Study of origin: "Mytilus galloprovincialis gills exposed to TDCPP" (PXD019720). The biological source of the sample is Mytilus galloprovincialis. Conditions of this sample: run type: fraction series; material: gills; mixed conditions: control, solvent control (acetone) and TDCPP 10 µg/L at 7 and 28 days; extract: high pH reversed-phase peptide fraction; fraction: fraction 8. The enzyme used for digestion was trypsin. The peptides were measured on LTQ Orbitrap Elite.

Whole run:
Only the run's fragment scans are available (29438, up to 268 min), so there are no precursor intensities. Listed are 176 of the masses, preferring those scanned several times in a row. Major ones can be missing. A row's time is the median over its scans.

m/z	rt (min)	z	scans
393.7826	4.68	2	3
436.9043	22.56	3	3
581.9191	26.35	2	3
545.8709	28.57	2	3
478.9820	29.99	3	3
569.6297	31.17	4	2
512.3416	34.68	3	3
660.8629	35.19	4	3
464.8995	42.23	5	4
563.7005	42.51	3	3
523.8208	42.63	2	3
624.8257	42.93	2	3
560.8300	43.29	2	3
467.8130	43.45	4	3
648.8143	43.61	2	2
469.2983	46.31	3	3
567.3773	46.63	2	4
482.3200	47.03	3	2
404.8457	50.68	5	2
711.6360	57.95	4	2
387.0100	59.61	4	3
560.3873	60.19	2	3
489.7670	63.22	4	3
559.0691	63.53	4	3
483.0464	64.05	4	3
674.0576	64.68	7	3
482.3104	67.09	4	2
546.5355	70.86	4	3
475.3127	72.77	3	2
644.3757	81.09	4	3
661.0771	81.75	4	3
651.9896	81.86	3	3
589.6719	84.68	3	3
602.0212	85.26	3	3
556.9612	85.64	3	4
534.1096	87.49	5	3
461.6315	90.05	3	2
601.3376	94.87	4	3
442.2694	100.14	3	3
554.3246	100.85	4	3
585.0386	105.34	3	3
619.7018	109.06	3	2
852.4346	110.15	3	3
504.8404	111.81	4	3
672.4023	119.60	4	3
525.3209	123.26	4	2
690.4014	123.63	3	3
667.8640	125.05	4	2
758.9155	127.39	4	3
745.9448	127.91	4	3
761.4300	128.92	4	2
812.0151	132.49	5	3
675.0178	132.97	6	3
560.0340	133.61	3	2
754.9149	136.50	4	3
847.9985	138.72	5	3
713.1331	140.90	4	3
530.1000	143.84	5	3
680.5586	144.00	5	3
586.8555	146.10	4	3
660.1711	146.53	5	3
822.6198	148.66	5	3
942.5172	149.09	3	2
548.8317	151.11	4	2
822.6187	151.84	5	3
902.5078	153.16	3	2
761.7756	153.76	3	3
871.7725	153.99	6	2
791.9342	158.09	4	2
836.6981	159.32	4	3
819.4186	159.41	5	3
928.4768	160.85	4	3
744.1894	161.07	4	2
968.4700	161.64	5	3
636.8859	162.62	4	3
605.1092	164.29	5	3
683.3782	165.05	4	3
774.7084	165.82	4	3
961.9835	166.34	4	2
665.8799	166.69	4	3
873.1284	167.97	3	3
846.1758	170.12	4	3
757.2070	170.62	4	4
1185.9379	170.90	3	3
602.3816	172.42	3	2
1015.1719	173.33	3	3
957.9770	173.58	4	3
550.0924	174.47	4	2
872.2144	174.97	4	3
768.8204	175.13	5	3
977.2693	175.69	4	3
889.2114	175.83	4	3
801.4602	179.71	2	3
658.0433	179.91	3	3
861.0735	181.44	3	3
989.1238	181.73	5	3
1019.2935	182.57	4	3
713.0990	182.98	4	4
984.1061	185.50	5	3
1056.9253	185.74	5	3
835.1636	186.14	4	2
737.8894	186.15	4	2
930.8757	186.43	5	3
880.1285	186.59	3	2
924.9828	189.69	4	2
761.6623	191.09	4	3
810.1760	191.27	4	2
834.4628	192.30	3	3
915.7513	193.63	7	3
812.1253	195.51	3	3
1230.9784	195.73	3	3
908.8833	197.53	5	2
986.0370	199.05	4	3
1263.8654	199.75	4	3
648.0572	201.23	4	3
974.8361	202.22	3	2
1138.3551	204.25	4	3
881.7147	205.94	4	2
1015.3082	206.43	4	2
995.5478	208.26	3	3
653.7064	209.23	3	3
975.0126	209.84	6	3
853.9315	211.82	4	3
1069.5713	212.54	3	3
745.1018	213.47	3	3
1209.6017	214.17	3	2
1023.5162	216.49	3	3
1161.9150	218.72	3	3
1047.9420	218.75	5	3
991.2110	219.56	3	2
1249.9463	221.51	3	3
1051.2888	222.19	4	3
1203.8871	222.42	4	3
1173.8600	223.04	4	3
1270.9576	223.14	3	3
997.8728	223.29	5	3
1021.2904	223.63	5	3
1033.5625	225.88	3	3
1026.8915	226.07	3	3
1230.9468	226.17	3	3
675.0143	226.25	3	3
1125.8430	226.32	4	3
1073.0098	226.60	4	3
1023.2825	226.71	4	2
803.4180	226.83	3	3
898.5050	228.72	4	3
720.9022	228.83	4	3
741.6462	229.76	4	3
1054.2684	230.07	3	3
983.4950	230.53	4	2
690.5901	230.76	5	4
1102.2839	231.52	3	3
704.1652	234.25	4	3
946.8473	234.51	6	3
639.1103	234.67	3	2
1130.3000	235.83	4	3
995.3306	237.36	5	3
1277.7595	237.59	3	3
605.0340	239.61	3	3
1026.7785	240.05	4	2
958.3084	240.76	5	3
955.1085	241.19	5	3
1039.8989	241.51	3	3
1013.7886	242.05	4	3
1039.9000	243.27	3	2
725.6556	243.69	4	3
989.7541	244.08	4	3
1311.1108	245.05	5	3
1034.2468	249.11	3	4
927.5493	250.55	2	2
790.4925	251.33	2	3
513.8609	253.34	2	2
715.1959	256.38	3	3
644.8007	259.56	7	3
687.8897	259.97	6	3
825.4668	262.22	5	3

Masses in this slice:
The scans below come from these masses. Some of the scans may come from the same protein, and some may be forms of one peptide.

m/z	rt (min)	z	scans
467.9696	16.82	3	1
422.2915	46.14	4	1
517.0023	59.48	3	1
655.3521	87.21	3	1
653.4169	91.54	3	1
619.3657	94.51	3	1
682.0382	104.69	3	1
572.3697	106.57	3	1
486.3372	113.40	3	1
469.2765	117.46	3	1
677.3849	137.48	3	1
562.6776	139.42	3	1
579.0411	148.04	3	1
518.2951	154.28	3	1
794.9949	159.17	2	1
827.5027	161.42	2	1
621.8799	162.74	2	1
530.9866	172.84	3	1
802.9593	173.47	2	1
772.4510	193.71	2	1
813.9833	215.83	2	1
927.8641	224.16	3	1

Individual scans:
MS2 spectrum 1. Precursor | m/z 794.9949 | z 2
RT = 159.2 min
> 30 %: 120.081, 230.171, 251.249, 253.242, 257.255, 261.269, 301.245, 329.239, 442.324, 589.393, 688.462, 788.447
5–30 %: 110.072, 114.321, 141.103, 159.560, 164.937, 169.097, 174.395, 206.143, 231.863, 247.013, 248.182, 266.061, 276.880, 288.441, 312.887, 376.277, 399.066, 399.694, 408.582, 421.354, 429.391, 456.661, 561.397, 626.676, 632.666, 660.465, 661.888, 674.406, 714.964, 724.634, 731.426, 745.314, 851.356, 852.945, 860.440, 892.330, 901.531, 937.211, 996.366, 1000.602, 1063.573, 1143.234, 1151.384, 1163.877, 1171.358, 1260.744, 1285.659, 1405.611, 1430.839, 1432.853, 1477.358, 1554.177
Interpreted peaks: 230.171 intact tag, 589.393 b3+, 788.447 y7+, 688.462 b4+, 442.324 b2+, 329.239 b1+, 120.081 F immonium, 301.245 a1+, 731.426 y6+, 901.531 y8+, 674.406 y5+, 1000.602 y9+, 1260.744 y11+, 376.277 y1+, 660.465 a4+, 561.397 a3+
Suggested sequence: [TMT6plex]-VLFVIGGPGSGK[TMT6plex] (0.99)
Protein: adenylate kinase (MGAL_10B065799, A0A8B6BEU5)

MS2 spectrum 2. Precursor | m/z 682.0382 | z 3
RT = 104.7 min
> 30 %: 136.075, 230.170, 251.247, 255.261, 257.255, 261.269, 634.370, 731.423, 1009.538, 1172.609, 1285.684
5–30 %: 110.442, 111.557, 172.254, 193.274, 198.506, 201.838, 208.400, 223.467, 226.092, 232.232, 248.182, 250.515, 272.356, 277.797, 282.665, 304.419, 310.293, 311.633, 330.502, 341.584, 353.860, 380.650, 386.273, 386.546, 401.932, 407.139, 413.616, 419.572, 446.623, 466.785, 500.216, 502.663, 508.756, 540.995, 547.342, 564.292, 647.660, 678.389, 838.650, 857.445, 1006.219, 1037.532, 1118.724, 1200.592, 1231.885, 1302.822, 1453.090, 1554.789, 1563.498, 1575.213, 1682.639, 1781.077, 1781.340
Interpreted peaks: 731.423 y5+, 1172.609 a8+, 136.075 Y immonium, 1009.538 a7+, 634.370 y4+, 230.170 intact tag, 1200.592 b8+, 547.342 y3+, 1037.532 b7+, 1554.789 b12+, 857.445 b6-NH3+, 386.273 b1+
Suggested sequence: [TMT6plex]-RWTGSGYYLPSGNK[TMT6plex] (0.99)
Protein: Uncharacterized protein (MGAL_10B034925, A0A8B6FB62)

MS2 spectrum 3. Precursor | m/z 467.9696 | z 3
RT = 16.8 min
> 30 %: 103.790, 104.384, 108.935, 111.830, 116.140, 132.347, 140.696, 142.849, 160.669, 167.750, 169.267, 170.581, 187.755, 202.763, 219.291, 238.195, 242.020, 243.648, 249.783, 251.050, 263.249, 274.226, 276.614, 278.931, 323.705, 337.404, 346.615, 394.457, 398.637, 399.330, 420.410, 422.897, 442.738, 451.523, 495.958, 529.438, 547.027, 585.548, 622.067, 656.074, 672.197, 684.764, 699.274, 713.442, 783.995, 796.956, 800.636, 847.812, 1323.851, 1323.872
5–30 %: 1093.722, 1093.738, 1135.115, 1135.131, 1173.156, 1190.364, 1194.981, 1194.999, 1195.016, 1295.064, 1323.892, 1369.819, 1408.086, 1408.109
Interpreted peaks: no ion series assigned
Suggested sequence: not identified

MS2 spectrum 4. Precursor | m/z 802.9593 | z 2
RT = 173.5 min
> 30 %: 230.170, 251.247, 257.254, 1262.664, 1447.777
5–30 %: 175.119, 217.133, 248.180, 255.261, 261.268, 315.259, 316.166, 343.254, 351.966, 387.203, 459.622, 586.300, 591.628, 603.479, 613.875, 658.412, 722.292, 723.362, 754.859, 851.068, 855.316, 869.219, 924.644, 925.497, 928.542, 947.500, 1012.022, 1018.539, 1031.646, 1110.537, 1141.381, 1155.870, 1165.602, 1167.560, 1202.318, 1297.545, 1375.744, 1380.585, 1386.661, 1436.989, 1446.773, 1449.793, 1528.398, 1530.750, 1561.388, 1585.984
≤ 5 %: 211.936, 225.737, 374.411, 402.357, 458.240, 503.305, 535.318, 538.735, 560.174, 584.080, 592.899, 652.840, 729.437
Interpreted peaks: 1262.664 y12+, 230.170 intact tag, 315.259 a1+, 1018.539 y10+, 343.254 b1+, 1165.602 y11+, 928.542 b7+, 947.500 y9+, 316.166 int. PFA, 175.119 y1+, 387.203 int. PFAA, 586.300 int. PFAAAQ, 658.412 b4+, 729.437 b5+, 458.240 int. PFAAA
Suggested sequence: [TMT6plex]-LPFAAAQIGNAFR (0.99)
Protein: Glycine--tRNA ligase (MGAL_10B063688, A0A8B6D126)

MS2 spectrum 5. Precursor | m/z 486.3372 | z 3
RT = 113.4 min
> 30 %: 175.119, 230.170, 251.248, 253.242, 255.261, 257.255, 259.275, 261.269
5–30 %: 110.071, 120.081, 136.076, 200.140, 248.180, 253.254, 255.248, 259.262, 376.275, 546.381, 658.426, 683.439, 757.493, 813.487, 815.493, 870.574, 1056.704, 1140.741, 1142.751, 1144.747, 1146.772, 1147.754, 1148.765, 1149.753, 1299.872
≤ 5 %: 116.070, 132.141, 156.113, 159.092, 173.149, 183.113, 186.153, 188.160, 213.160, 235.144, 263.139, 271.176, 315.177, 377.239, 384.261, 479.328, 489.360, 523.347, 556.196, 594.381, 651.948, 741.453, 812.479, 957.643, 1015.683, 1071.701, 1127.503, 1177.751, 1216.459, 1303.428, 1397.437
Interpreted peaks: 230.170 intact tag, 175.119 y1+, 870.574 y8+, 658.426 y6+, 757.493 y7+, 1056.704 b6+, 957.643 b5+, 271.176 y2-NH3+, 384.261 y3-NH3+, 479.328 b5++
Suggested sequence: [TMT6plex]-K[TMT6plex]IVSAVLLR (0.90)
Protein: Cilia- and flagella-associated protein 206 (MGAL_10B006720, A0A8B6GA24)

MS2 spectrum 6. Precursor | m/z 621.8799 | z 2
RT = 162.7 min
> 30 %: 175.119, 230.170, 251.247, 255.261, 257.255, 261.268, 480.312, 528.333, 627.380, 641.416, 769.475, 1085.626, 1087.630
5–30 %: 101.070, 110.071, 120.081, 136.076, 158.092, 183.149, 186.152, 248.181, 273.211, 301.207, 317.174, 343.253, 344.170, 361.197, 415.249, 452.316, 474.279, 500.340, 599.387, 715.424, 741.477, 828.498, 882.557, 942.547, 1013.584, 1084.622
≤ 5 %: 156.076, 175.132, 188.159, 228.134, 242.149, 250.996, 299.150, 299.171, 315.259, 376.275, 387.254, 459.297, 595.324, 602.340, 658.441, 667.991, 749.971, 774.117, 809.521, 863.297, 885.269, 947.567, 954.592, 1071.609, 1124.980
Interpreted peaks: 769.475 b5+, 641.416 b4+, 528.333 b3+, 230.170 intact tag, 175.119 y1+, 415.249 b2+, 344.170 y2-NH3+, 500.340 a3+, 942.547 y7+, 882.557 b6+, 741.477 a5+, 361.197 y2+, 301.207 b1+, 273.211 a1+, 715.424 y5+, 158.092 y1-NH3+, 101.070 Q immonium, 474.279 y3+, 387.254 a2+, 602.340 y4+
Suggested sequence: [TMT6plex]-ANLLQLWR (0.99)
Protein: Glycine--tRNA ligase (MGAL_10B063688, A0A8B6D126)

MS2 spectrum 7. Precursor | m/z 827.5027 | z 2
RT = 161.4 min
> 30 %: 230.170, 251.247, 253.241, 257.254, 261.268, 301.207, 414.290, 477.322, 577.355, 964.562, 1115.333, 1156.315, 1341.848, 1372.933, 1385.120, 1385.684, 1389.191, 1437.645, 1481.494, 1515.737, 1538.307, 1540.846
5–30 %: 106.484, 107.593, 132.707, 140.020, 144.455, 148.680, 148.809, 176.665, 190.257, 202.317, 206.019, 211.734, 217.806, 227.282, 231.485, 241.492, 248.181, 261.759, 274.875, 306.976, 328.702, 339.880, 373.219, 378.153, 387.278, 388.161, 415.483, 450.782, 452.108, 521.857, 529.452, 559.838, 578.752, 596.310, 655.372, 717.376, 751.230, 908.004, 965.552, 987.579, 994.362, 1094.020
Interpreted peaks: 964.562 y6+, 577.355 b3+, 230.170 intact tag, 414.290 b2+, 301.207 b1+, 477.322 y2+
Suggested sequence: [TMT6plex]-ALYIPNIYTK[TMT6plex] (0.95)
Protein: E3 UFM1-protein ligase 1-like N-terminal domain-containing protein (MGAL_10B083508, A0A8B6DA50)

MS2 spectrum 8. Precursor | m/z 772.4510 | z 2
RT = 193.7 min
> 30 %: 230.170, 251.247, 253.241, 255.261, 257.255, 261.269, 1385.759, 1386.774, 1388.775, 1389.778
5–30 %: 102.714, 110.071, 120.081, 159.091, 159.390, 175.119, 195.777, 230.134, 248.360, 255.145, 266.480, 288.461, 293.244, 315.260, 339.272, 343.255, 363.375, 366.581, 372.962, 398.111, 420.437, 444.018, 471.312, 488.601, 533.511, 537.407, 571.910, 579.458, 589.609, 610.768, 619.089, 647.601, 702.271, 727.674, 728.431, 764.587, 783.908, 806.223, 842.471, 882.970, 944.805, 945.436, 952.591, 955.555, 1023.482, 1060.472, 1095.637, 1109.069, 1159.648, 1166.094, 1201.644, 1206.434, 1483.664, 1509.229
Interpreted peaks: 230.170 intact tag, 842.471 b5+, 1201.644 y10+, 120.081 F immonium, 955.555 b6+, 255.145 y2-NH3+, 471.312 b2+, 175.119 y1+, 728.431 b4+, 1159.648 b8+, 343.255 b1+, 315.260 a1+, 159.091 W immonium
Suggested sequence: [TMT6plex]-IQAWNIFGLPR (0.99)
Protein: Dynein axonemal heavy chain 7 (MGAL_10B016039, A0A8B6FCI2)

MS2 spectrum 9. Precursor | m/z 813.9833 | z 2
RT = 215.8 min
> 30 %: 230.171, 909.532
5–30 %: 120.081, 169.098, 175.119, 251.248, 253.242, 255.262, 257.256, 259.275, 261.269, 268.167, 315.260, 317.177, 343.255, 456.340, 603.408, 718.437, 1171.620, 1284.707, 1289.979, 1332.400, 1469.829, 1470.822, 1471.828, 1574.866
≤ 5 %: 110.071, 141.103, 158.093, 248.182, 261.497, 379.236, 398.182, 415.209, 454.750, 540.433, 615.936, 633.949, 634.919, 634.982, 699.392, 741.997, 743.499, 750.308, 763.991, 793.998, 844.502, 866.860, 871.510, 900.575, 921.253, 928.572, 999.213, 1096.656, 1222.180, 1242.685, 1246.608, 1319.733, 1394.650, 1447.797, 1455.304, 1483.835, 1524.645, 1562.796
Interpreted peaks: 909.532 y8+, 230.171 intact tag, 718.437 b4+, 343.255 b1+, 1284.707 y11+, 175.119 y1+, 315.260 a1+, 456.340 b2+, 120.081 F immonium, 268.167 int. PAV, 1171.620 y10+, 603.408 b3+, 1096.656 b8+, 699.392 y6+, 928.572 b6+, 158.093 y1-NH3+, 415.209 y3-NH3+, 379.236 int. PLPA, 900.575 a6+
Suggested sequence: [TMT6plex]-ILFDPLPAVWAR (0.99)
Protein: Dynein axonemal heavy chain 7 (MGAL_10B016039, A0A8B6FCI2)

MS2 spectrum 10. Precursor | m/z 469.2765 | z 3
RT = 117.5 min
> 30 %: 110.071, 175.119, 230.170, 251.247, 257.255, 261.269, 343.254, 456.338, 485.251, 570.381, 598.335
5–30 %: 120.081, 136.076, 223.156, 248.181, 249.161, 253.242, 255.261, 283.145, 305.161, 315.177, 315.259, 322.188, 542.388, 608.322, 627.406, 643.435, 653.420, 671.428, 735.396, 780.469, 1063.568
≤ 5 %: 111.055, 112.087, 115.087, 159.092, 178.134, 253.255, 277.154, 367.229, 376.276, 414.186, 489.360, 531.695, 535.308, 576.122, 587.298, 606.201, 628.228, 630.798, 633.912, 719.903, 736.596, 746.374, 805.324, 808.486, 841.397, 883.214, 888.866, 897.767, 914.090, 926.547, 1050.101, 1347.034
Interpreted peaks: 110.071 H immonium, 570.381 b3+, 598.335 y4+, 485.251 y3+, 343.254 b1+, 456.338 b2+, 230.170 intact tag, 175.119 y1+, 671.428 b4+, 643.435 a4+, 305.161 y2-NH3+, 120.081 F immonium, 136.076 Y immonium, 315.259 a1+, 653.420 b4-H2O+, 1063.568 y8+, 735.396 y5+, 542.388 a3+, 322.188 y2+, 249.161 int. IY-CO, 112.087 R-NH3 immonium, 808.486 b5+, 277.154 int. IY
Suggested sequence: [TMT6plex]-ILNTHIYFR (0.99)
Protein: Sulfotransferase domain-containing protein (MGAL_10B033806, A0A8B6EHG3)

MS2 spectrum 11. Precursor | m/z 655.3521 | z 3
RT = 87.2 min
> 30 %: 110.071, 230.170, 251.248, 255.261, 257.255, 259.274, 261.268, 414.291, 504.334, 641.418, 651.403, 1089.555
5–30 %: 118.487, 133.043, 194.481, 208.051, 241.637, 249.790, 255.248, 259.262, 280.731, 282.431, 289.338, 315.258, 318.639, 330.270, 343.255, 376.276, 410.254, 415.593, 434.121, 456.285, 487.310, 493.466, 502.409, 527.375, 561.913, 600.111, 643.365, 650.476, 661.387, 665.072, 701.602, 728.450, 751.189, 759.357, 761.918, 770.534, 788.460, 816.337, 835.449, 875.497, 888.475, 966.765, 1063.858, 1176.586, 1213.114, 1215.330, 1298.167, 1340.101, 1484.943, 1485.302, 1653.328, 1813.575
Interpreted peaks: 651.403 y3+, 110.071 H immonium, 230.170 intact tag, 641.418 b4+, 1089.555 b8+, 504.334 y2+, 414.291 b2+, 376.276 y1+, 527.375 b3+, 1176.586 b9+, 133.043 C(cam) immonium, 728.450 b5+, 343.255 b1+, 487.310 y2-NH3+, 788.460 y4+, 875.497 y5+, 888.475 b6+, 315.258 a1+
Suggested sequence: [TMT6plex]-LAINSC[Carbamidomethyl]SNSHFQK[TMT6plex] (0.99)
Protein: Uncharacterized protein (MGAL_10B054671, A0A8B6E647)

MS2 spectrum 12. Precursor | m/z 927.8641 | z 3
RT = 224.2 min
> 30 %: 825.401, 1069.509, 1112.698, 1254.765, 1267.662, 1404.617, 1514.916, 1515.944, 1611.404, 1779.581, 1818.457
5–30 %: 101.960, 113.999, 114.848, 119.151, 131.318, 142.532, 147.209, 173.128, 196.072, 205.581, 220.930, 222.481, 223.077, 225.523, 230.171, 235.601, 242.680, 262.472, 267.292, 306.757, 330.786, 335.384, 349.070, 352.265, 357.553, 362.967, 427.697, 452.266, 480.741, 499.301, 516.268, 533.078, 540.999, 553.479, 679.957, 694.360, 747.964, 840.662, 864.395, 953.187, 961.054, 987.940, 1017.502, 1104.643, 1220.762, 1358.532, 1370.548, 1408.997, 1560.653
Interpreted peaks: 825.401 b5+, 1112.698 y8+, 1254.765 y10+, 1069.509 b7+, 1267.662 b9+, 1514.916 y12+, 694.360 b4+, 230.171 intact tag
Suggested sequence: [TMT6plex]-TAEYMPFVVFIAAPGIEALK[TMT6plex]R (0.90)
Protein: MAGUK p55 subfamily member 6 (MGAL_10B005294, A0A8B6DCW7)

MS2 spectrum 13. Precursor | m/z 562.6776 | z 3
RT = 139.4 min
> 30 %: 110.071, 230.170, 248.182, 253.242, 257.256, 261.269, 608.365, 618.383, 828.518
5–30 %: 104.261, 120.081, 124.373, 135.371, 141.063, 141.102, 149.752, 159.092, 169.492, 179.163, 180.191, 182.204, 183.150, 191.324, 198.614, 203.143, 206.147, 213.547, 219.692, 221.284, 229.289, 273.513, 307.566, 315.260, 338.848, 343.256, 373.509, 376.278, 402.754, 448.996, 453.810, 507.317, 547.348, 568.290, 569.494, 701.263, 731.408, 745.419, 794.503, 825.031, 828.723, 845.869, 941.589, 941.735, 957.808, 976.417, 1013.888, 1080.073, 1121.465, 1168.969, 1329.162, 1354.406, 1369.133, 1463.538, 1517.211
Interpreted peaks: 618.383 b4+, 110.071 H immonium, 608.365 y3+, 828.518 b6+, 230.170 intact tag, 120.081 F immonium, 343.256 b1+, 547.348 b3+, 507.317 y2+, 941.589 b7+, 315.260 a1+, 376.278 y1+, 745.419 y4+
Suggested sequence: [TMT6plex]-IFGAPLIHTMK[TMT6plex] (0.99)
Protein: Uncharacterized protein (MGAL_10B031251, A0A8B6H9Z3)

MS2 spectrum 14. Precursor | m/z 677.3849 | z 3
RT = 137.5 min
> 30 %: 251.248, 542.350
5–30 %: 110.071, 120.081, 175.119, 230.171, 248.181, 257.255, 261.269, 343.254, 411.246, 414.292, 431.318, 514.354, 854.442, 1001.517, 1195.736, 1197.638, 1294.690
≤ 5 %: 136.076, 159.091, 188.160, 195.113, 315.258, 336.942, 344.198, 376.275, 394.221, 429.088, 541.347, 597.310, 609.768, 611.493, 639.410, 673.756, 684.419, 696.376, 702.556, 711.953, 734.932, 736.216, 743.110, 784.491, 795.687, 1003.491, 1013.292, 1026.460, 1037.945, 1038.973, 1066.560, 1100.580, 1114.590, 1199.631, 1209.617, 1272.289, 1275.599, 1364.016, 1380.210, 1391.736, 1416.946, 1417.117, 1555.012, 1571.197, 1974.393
Interpreted peaks: 542.350 b3+, 1197.638 y11+, 230.171 intact tag, 414.292 b2+, 1294.690 y12+, 110.071 H immonium, 1001.517 y9+, 411.246 y3+, 175.119 y1+, 120.081 F immonium, 854.442 y8+, 343.254 b1+, 514.354 a3+, 597.310 y5+, 696.376 y6+, 315.258 a1+, 1100.580 y10+, 1391.736 y13+, 195.113 int. PP, 394.221 y3-NH3+, 344.198 int. PVF
Suggested sequence: [TMT6plex]-LAQPPPPVFSAVADHVR (0.99)
Protein: MAGUK p55 subfamily member 6 (MGAL_10B005294, A0A8B6DCW7)

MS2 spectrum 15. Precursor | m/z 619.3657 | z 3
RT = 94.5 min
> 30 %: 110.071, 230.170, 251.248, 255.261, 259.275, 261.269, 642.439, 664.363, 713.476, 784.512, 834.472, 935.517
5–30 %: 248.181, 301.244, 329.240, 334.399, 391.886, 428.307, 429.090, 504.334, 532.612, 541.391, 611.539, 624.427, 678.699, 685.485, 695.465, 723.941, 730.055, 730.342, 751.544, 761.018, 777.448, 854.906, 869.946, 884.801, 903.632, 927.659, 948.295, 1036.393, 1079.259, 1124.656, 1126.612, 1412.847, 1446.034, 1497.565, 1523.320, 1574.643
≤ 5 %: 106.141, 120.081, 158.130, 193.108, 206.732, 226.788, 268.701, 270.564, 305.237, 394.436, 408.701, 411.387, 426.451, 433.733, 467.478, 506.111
Interpreted peaks: 110.071 H immonium, 784.512 b6+, 713.476 b5+, 664.363 y3+, 834.472 y5+, 642.439 b4+, 230.170 intact tag, 935.517 y6+, 541.391 b3+, 329.240 b1+, 695.465 b5-H2O+, 428.307 b2+, 624.427 b4-H2O+, 777.448 y4+, 685.485 a5+, 504.334 y2+, 301.244 a1+
Suggested sequence: [TMT6plex]-VVLTAAHTGIC[Carbamidomethyl]QK[TMT6plex] (0.99)
Protein: CUB domain-containing protein (MGAL_10B059180, A0A8B6FS45)

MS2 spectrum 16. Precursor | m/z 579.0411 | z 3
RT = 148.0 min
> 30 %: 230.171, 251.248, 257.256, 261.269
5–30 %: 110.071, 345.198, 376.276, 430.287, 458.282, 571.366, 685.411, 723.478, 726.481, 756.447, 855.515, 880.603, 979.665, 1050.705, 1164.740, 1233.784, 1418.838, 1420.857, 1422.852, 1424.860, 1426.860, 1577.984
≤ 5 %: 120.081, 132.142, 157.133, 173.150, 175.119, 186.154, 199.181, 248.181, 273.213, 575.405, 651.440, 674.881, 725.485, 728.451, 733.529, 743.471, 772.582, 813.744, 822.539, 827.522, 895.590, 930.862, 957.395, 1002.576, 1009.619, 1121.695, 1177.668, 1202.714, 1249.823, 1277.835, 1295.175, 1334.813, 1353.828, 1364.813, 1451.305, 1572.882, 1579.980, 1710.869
Interpreted peaks: 230.171 intact tag, 345.198 b1+, 756.447 b5+, 685.411 b4+, 880.603 y3+, 376.276 y1+, 430.287 a2+, 458.282 b2+, 571.366 b3+, 855.515 b6+, 979.665 y4+, 1050.705 y5+, 1002.576 b7+, 733.529 y2+, 728.451 a5+, 120.081 F immonium, 1277.835 y7+, 827.522 a6+
Suggested sequence: [TMT6plex]-DILNAVFK[TMT6plex]K[TMT6plex] (0.99)
Protein: non-specific serine/threonine protein kinase (MGAL_10B068449, A0A8B6CMY8)

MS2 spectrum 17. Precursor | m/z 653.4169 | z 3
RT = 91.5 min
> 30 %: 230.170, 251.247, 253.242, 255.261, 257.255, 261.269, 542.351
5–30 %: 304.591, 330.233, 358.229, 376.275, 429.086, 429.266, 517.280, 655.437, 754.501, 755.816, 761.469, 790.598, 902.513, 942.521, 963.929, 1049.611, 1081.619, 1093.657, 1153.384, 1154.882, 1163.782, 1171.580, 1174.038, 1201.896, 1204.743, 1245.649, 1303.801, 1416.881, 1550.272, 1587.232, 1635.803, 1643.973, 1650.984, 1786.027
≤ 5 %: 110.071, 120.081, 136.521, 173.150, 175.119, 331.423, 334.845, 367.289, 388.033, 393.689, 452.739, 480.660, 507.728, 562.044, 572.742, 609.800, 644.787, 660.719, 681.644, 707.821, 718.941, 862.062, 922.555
Interpreted peaks: 230.170 intact tag, 542.351 b3+, 655.437 b4+, 358.229 b1+, 1204.743 y7+, 429.266 b2+, 1416.881 y9+, 330.233 a1+, 754.501 b5+, 1303.801 y8+, 1093.657 b9-H2O+, 376.275 y1+
Suggested sequence: [TMT6plex]-QALIVQSAANK[TMT6plex]K[TMT6plex] (0.99)
Protein: Dynein axonemal heavy chain 7 (MGAL_10B016039, A0A8B6FCI2)

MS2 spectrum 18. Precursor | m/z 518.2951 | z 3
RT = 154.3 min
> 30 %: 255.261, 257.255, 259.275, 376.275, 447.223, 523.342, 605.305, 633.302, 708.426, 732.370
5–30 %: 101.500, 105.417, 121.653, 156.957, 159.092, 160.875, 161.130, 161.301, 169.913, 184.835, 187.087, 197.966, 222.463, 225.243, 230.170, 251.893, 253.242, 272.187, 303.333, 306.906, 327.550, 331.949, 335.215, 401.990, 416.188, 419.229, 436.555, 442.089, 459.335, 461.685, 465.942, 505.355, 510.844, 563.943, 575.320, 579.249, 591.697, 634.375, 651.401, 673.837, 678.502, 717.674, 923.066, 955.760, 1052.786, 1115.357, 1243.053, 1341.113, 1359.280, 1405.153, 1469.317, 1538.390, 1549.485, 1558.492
Interpreted peaks: 633.302 b3+, 447.223 b2+, 732.370 b4+, 523.342 y2+, 605.305 a3+, 376.275 y1+, 708.426 y4+, 230.170 intact tag, 159.092 W immonium, 634.375 y3-NH3+, 419.229 a2+, 651.401 y3+
Suggested sequence: [TMT6plex]-GC[Carbamidomethyl]WVLGQFK[TMT6plex] (0.99)
Protein: Uncharacterized protein (MGAL_10B054671, A0A8B6E647)

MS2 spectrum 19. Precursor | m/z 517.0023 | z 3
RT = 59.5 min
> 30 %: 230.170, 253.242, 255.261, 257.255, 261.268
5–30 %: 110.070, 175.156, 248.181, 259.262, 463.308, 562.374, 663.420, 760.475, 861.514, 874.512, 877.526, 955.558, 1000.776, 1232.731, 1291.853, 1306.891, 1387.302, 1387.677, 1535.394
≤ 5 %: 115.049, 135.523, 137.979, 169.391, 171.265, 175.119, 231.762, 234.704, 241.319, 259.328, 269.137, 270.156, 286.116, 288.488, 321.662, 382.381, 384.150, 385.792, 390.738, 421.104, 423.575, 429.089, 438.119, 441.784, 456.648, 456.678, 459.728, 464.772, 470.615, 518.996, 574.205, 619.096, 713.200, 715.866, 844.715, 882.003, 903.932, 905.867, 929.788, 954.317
Interpreted peaks: 230.170 intact tag, 760.475 y5+, 463.308 y2+, 663.420 y4+, 861.514 y6+, 562.374 y3+
Suggested sequence: [TMT6plex]-K[TMT6plex]TTPTVSK[TMT6plex] (0.90)
Protein: Histone H1/5 (MGAL_10B007301, A0A8B6ETA9)

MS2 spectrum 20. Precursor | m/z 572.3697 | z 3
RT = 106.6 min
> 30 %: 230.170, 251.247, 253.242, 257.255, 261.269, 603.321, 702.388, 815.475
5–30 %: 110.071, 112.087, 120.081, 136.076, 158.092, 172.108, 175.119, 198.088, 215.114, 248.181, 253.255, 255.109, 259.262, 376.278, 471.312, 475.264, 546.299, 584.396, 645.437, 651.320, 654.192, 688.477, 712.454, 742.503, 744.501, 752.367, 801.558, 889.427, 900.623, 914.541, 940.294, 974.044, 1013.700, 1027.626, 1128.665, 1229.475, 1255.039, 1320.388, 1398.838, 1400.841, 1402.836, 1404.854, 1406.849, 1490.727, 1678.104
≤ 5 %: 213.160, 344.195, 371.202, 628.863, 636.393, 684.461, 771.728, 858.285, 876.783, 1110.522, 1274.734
Interpreted peaks: 603.321 y7+, 815.475 y9+, 702.388 y8+, 230.170 intact tag, 914.541 y10+, 1128.665 y12+, 175.119 y1+, 1027.626 y11+, 801.558 b3+, 900.623 b4+, 546.299 y6+, 158.092 y1-NH3+, 475.264 y5+, 688.477 b2+, 215.114 y2-NH3+, 112.087 R-NH3 immonium, 371.202 y4-NH3+
Suggested sequence: [TMT6plex]-K[TMT6plex]TLVLVGASGVGR (0.99)
Protein: MAGUK p55 subfamily member 6 (MGAL_10B005294, A0A8B6DCW7)
Probably mixed in: [TMT6plex]-LQLQIHTFNQSR, 3+, precursor 571.99. Ions: 471.312 b2+, 584.396 b3+, 651.320 y5+, 712.454 b4+, 752.367 y6+, 889.427 y7+

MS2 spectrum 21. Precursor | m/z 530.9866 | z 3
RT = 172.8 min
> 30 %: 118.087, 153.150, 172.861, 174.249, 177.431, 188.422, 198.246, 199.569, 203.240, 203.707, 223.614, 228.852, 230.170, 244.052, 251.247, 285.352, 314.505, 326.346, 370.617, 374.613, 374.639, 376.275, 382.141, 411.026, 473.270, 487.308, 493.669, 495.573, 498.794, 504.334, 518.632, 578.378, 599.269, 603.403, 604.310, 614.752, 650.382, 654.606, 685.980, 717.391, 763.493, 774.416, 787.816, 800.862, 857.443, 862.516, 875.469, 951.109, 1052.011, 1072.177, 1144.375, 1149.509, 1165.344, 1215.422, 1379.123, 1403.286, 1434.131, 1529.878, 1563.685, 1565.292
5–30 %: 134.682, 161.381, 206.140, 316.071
Interpreted peaks: 604.310 b3+, 875.469 b6+, 504.334 y2+, 774.416 b5+, 603.403 y3+, 717.391 b4+, 376.275 y1+, 487.308 y2-NH3+, 473.270 b2+, 230.170 intact tag
Suggested sequence: [TMT6plex]-WGMIGTLVQK[TMT6plex] (0.99)
Protein: adenylate kinase (MGAL_10B065799, A0A8B6BEU5)

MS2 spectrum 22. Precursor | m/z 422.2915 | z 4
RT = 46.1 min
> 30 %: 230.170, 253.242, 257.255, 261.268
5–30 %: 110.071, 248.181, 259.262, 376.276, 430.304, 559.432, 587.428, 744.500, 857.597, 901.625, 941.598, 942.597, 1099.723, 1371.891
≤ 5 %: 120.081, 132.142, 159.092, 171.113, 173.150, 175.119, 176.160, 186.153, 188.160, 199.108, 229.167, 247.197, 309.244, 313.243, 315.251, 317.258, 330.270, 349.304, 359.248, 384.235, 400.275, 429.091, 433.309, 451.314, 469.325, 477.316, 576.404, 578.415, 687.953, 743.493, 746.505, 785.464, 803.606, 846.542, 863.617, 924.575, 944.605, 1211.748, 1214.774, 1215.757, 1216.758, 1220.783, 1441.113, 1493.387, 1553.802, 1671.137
Interpreted peaks: 230.170 intact tag, 1099.723 y6+, 376.276 y1+, 559.432 a1+, 587.428 b1+, 901.625 y4+, 451.314 y4++, 477.316 b5++, 359.248 y1-NH3+
Suggested sequence: [TMT6plex]-K[TMT6plex]PTPAK[TMT6plex]K[TMT6plex] (0.65)
Protein: Histone H1/5 (MGAL_10B007301, A0A8B6ETA9), if the peptide is right

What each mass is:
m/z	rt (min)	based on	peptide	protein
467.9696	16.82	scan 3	unknown	-
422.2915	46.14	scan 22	[TMT6plex]-K[TMT6plex]PTPAK[TMT6plex]K[TMT6plex] (uncertain)	Histone H1/5 (A0A8B6ETA9), if the peptide is right
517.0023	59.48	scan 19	[TMT6plex]-K[TMT6plex]TTPTVSK[TMT6plex]	Histone H1/5 (A0A8B6ETA9)
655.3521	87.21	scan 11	[TMT6plex]-LAINSC[Carbamidomethyl]SNSHFQK[TMT6plex]	Uncharacterized protein (A0A8B6E647)
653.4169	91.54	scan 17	[TMT6plex]-QALIVQSAANK[TMT6plex]K[TMT6plex]	Dynein axonemal heavy chain 7 (A0A8B6FCI2)
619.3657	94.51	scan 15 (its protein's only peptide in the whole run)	[TMT6plex]-VVLTAAHTGIC[Carbamidomethyl]QK[TMT6plex]	CUB domain-containing protein (A0A8B6FS45) (rests on one peptide)
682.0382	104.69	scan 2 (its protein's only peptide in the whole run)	[TMT6plex]-RWTGSGYYLPSGNK[TMT6plex]	Uncharacterized protein (A0A8B6FB62) (rests on one peptide)
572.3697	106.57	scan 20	[TMT6plex]-K[TMT6plex]TLVLVGASGVGR	MAGUK p55 subfamily member 6 (A0A8B6DCW7)
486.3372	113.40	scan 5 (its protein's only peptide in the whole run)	[TMT6plex]-K[TMT6plex]IVSAVLLR	Cilia- and flagella-associated protein 206 (A0A8B6GA24) (rests on one peptide)
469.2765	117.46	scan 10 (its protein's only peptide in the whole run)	[TMT6plex]-ILNTHIYFR	Sulfotransferase domain-containing protein (A0A8B6EHG3) (rests on one peptide)
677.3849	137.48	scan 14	[TMT6plex]-LAQPPPPVFSAVADHVR	MAGUK p55 subfamily member 6 (A0A8B6DCW7)
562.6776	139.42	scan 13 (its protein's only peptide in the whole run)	[TMT6plex]-IFGAPLIHTMK[TMT6plex]	Uncharacterized protein (A0A8B6H9Z3) (rests on one peptide)
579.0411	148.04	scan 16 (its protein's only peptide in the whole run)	[TMT6plex]-DILNAVFK[TMT6plex]K[TMT6plex]	non-specific serine/threonine protein kinase (A0A8B6CMY8) (rests on one peptide)
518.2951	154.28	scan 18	[TMT6plex]-GC[Carbamidomethyl]WVLGQFK[TMT6plex]	Uncharacterized protein (A0A8B6E647)
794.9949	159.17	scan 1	[TMT6plex]-VLFVIGGPGSGK[TMT6plex]	adenylate kinase (A0A8B6BEU5)
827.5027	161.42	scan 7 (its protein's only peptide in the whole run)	[TMT6plex]-ALYIPNIYTK[TMT6plex]	E3 UFM1-protein ligase 1-like N-terminal domain-containing protein (A0A8B6DA50) (rests on one peptide)
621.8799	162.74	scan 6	[TMT6plex]-ANLLQLWR	Glycine--tRNA ligase (A0A8B6D126)
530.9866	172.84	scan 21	[TMT6plex]-WGMIGTLVQK[TMT6plex]	adenylate kinase (A0A8B6BEU5)
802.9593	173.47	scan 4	[TMT6plex]-LPFAAAQIGNAFR	Glycine--tRNA ligase (A0A8B6D126)
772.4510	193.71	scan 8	[TMT6plex]-IQAWNIFGLPR	Dynein axonemal heavy chain 7 (A0A8B6FCI2)
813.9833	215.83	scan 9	[TMT6plex]-ILFDPLPAVWAR	Dynein axonemal heavy chain 7 (A0A8B6FCI2)
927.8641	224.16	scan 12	[TMT6plex]-TAEYMPFVVFIAAPGIEALK[TMT6plex]R	MAGUK p55 subfamily member 6 (A0A8B6DCW7)

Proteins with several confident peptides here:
- Scans 1 and 21: 2 peptides of adenylate kinase (MGAL_10B065799, A0A8B6BEU5). These scans cover residues 497-506 and 896-907 of its 1080 residues.
- Scans 4 and 6: 2 peptides of Glycine--tRNA ligase (MGAL_10B063688, A0A8B6D126). These scans cover residues 161-168 and 321-333 of its 736 residues.
- Scans 8, 9 and 17: 3 peptides of Dynein axonemal heavy chain 7 (MGAL_10B016039, A0A8B6FCI2). These scans cover residues 2940-2950, 3111-3122 and 3930-3941 of its 4006 residues.
- Scans 11 and 18: 2 peptides of Uncharacterized protein (MGAL_10B054671, A0A8B6E647). These scans cover residues 30-38 and 544-556 of its 2322 residues.
- Scans 12, 14 and 20: 3 peptides of MAGUK p55 subfamily member 6 (MGAL_10B005294, A0A8B6DCW7). These scans cover residues 129-145, 358-370 and 465-485 of its 569 residues.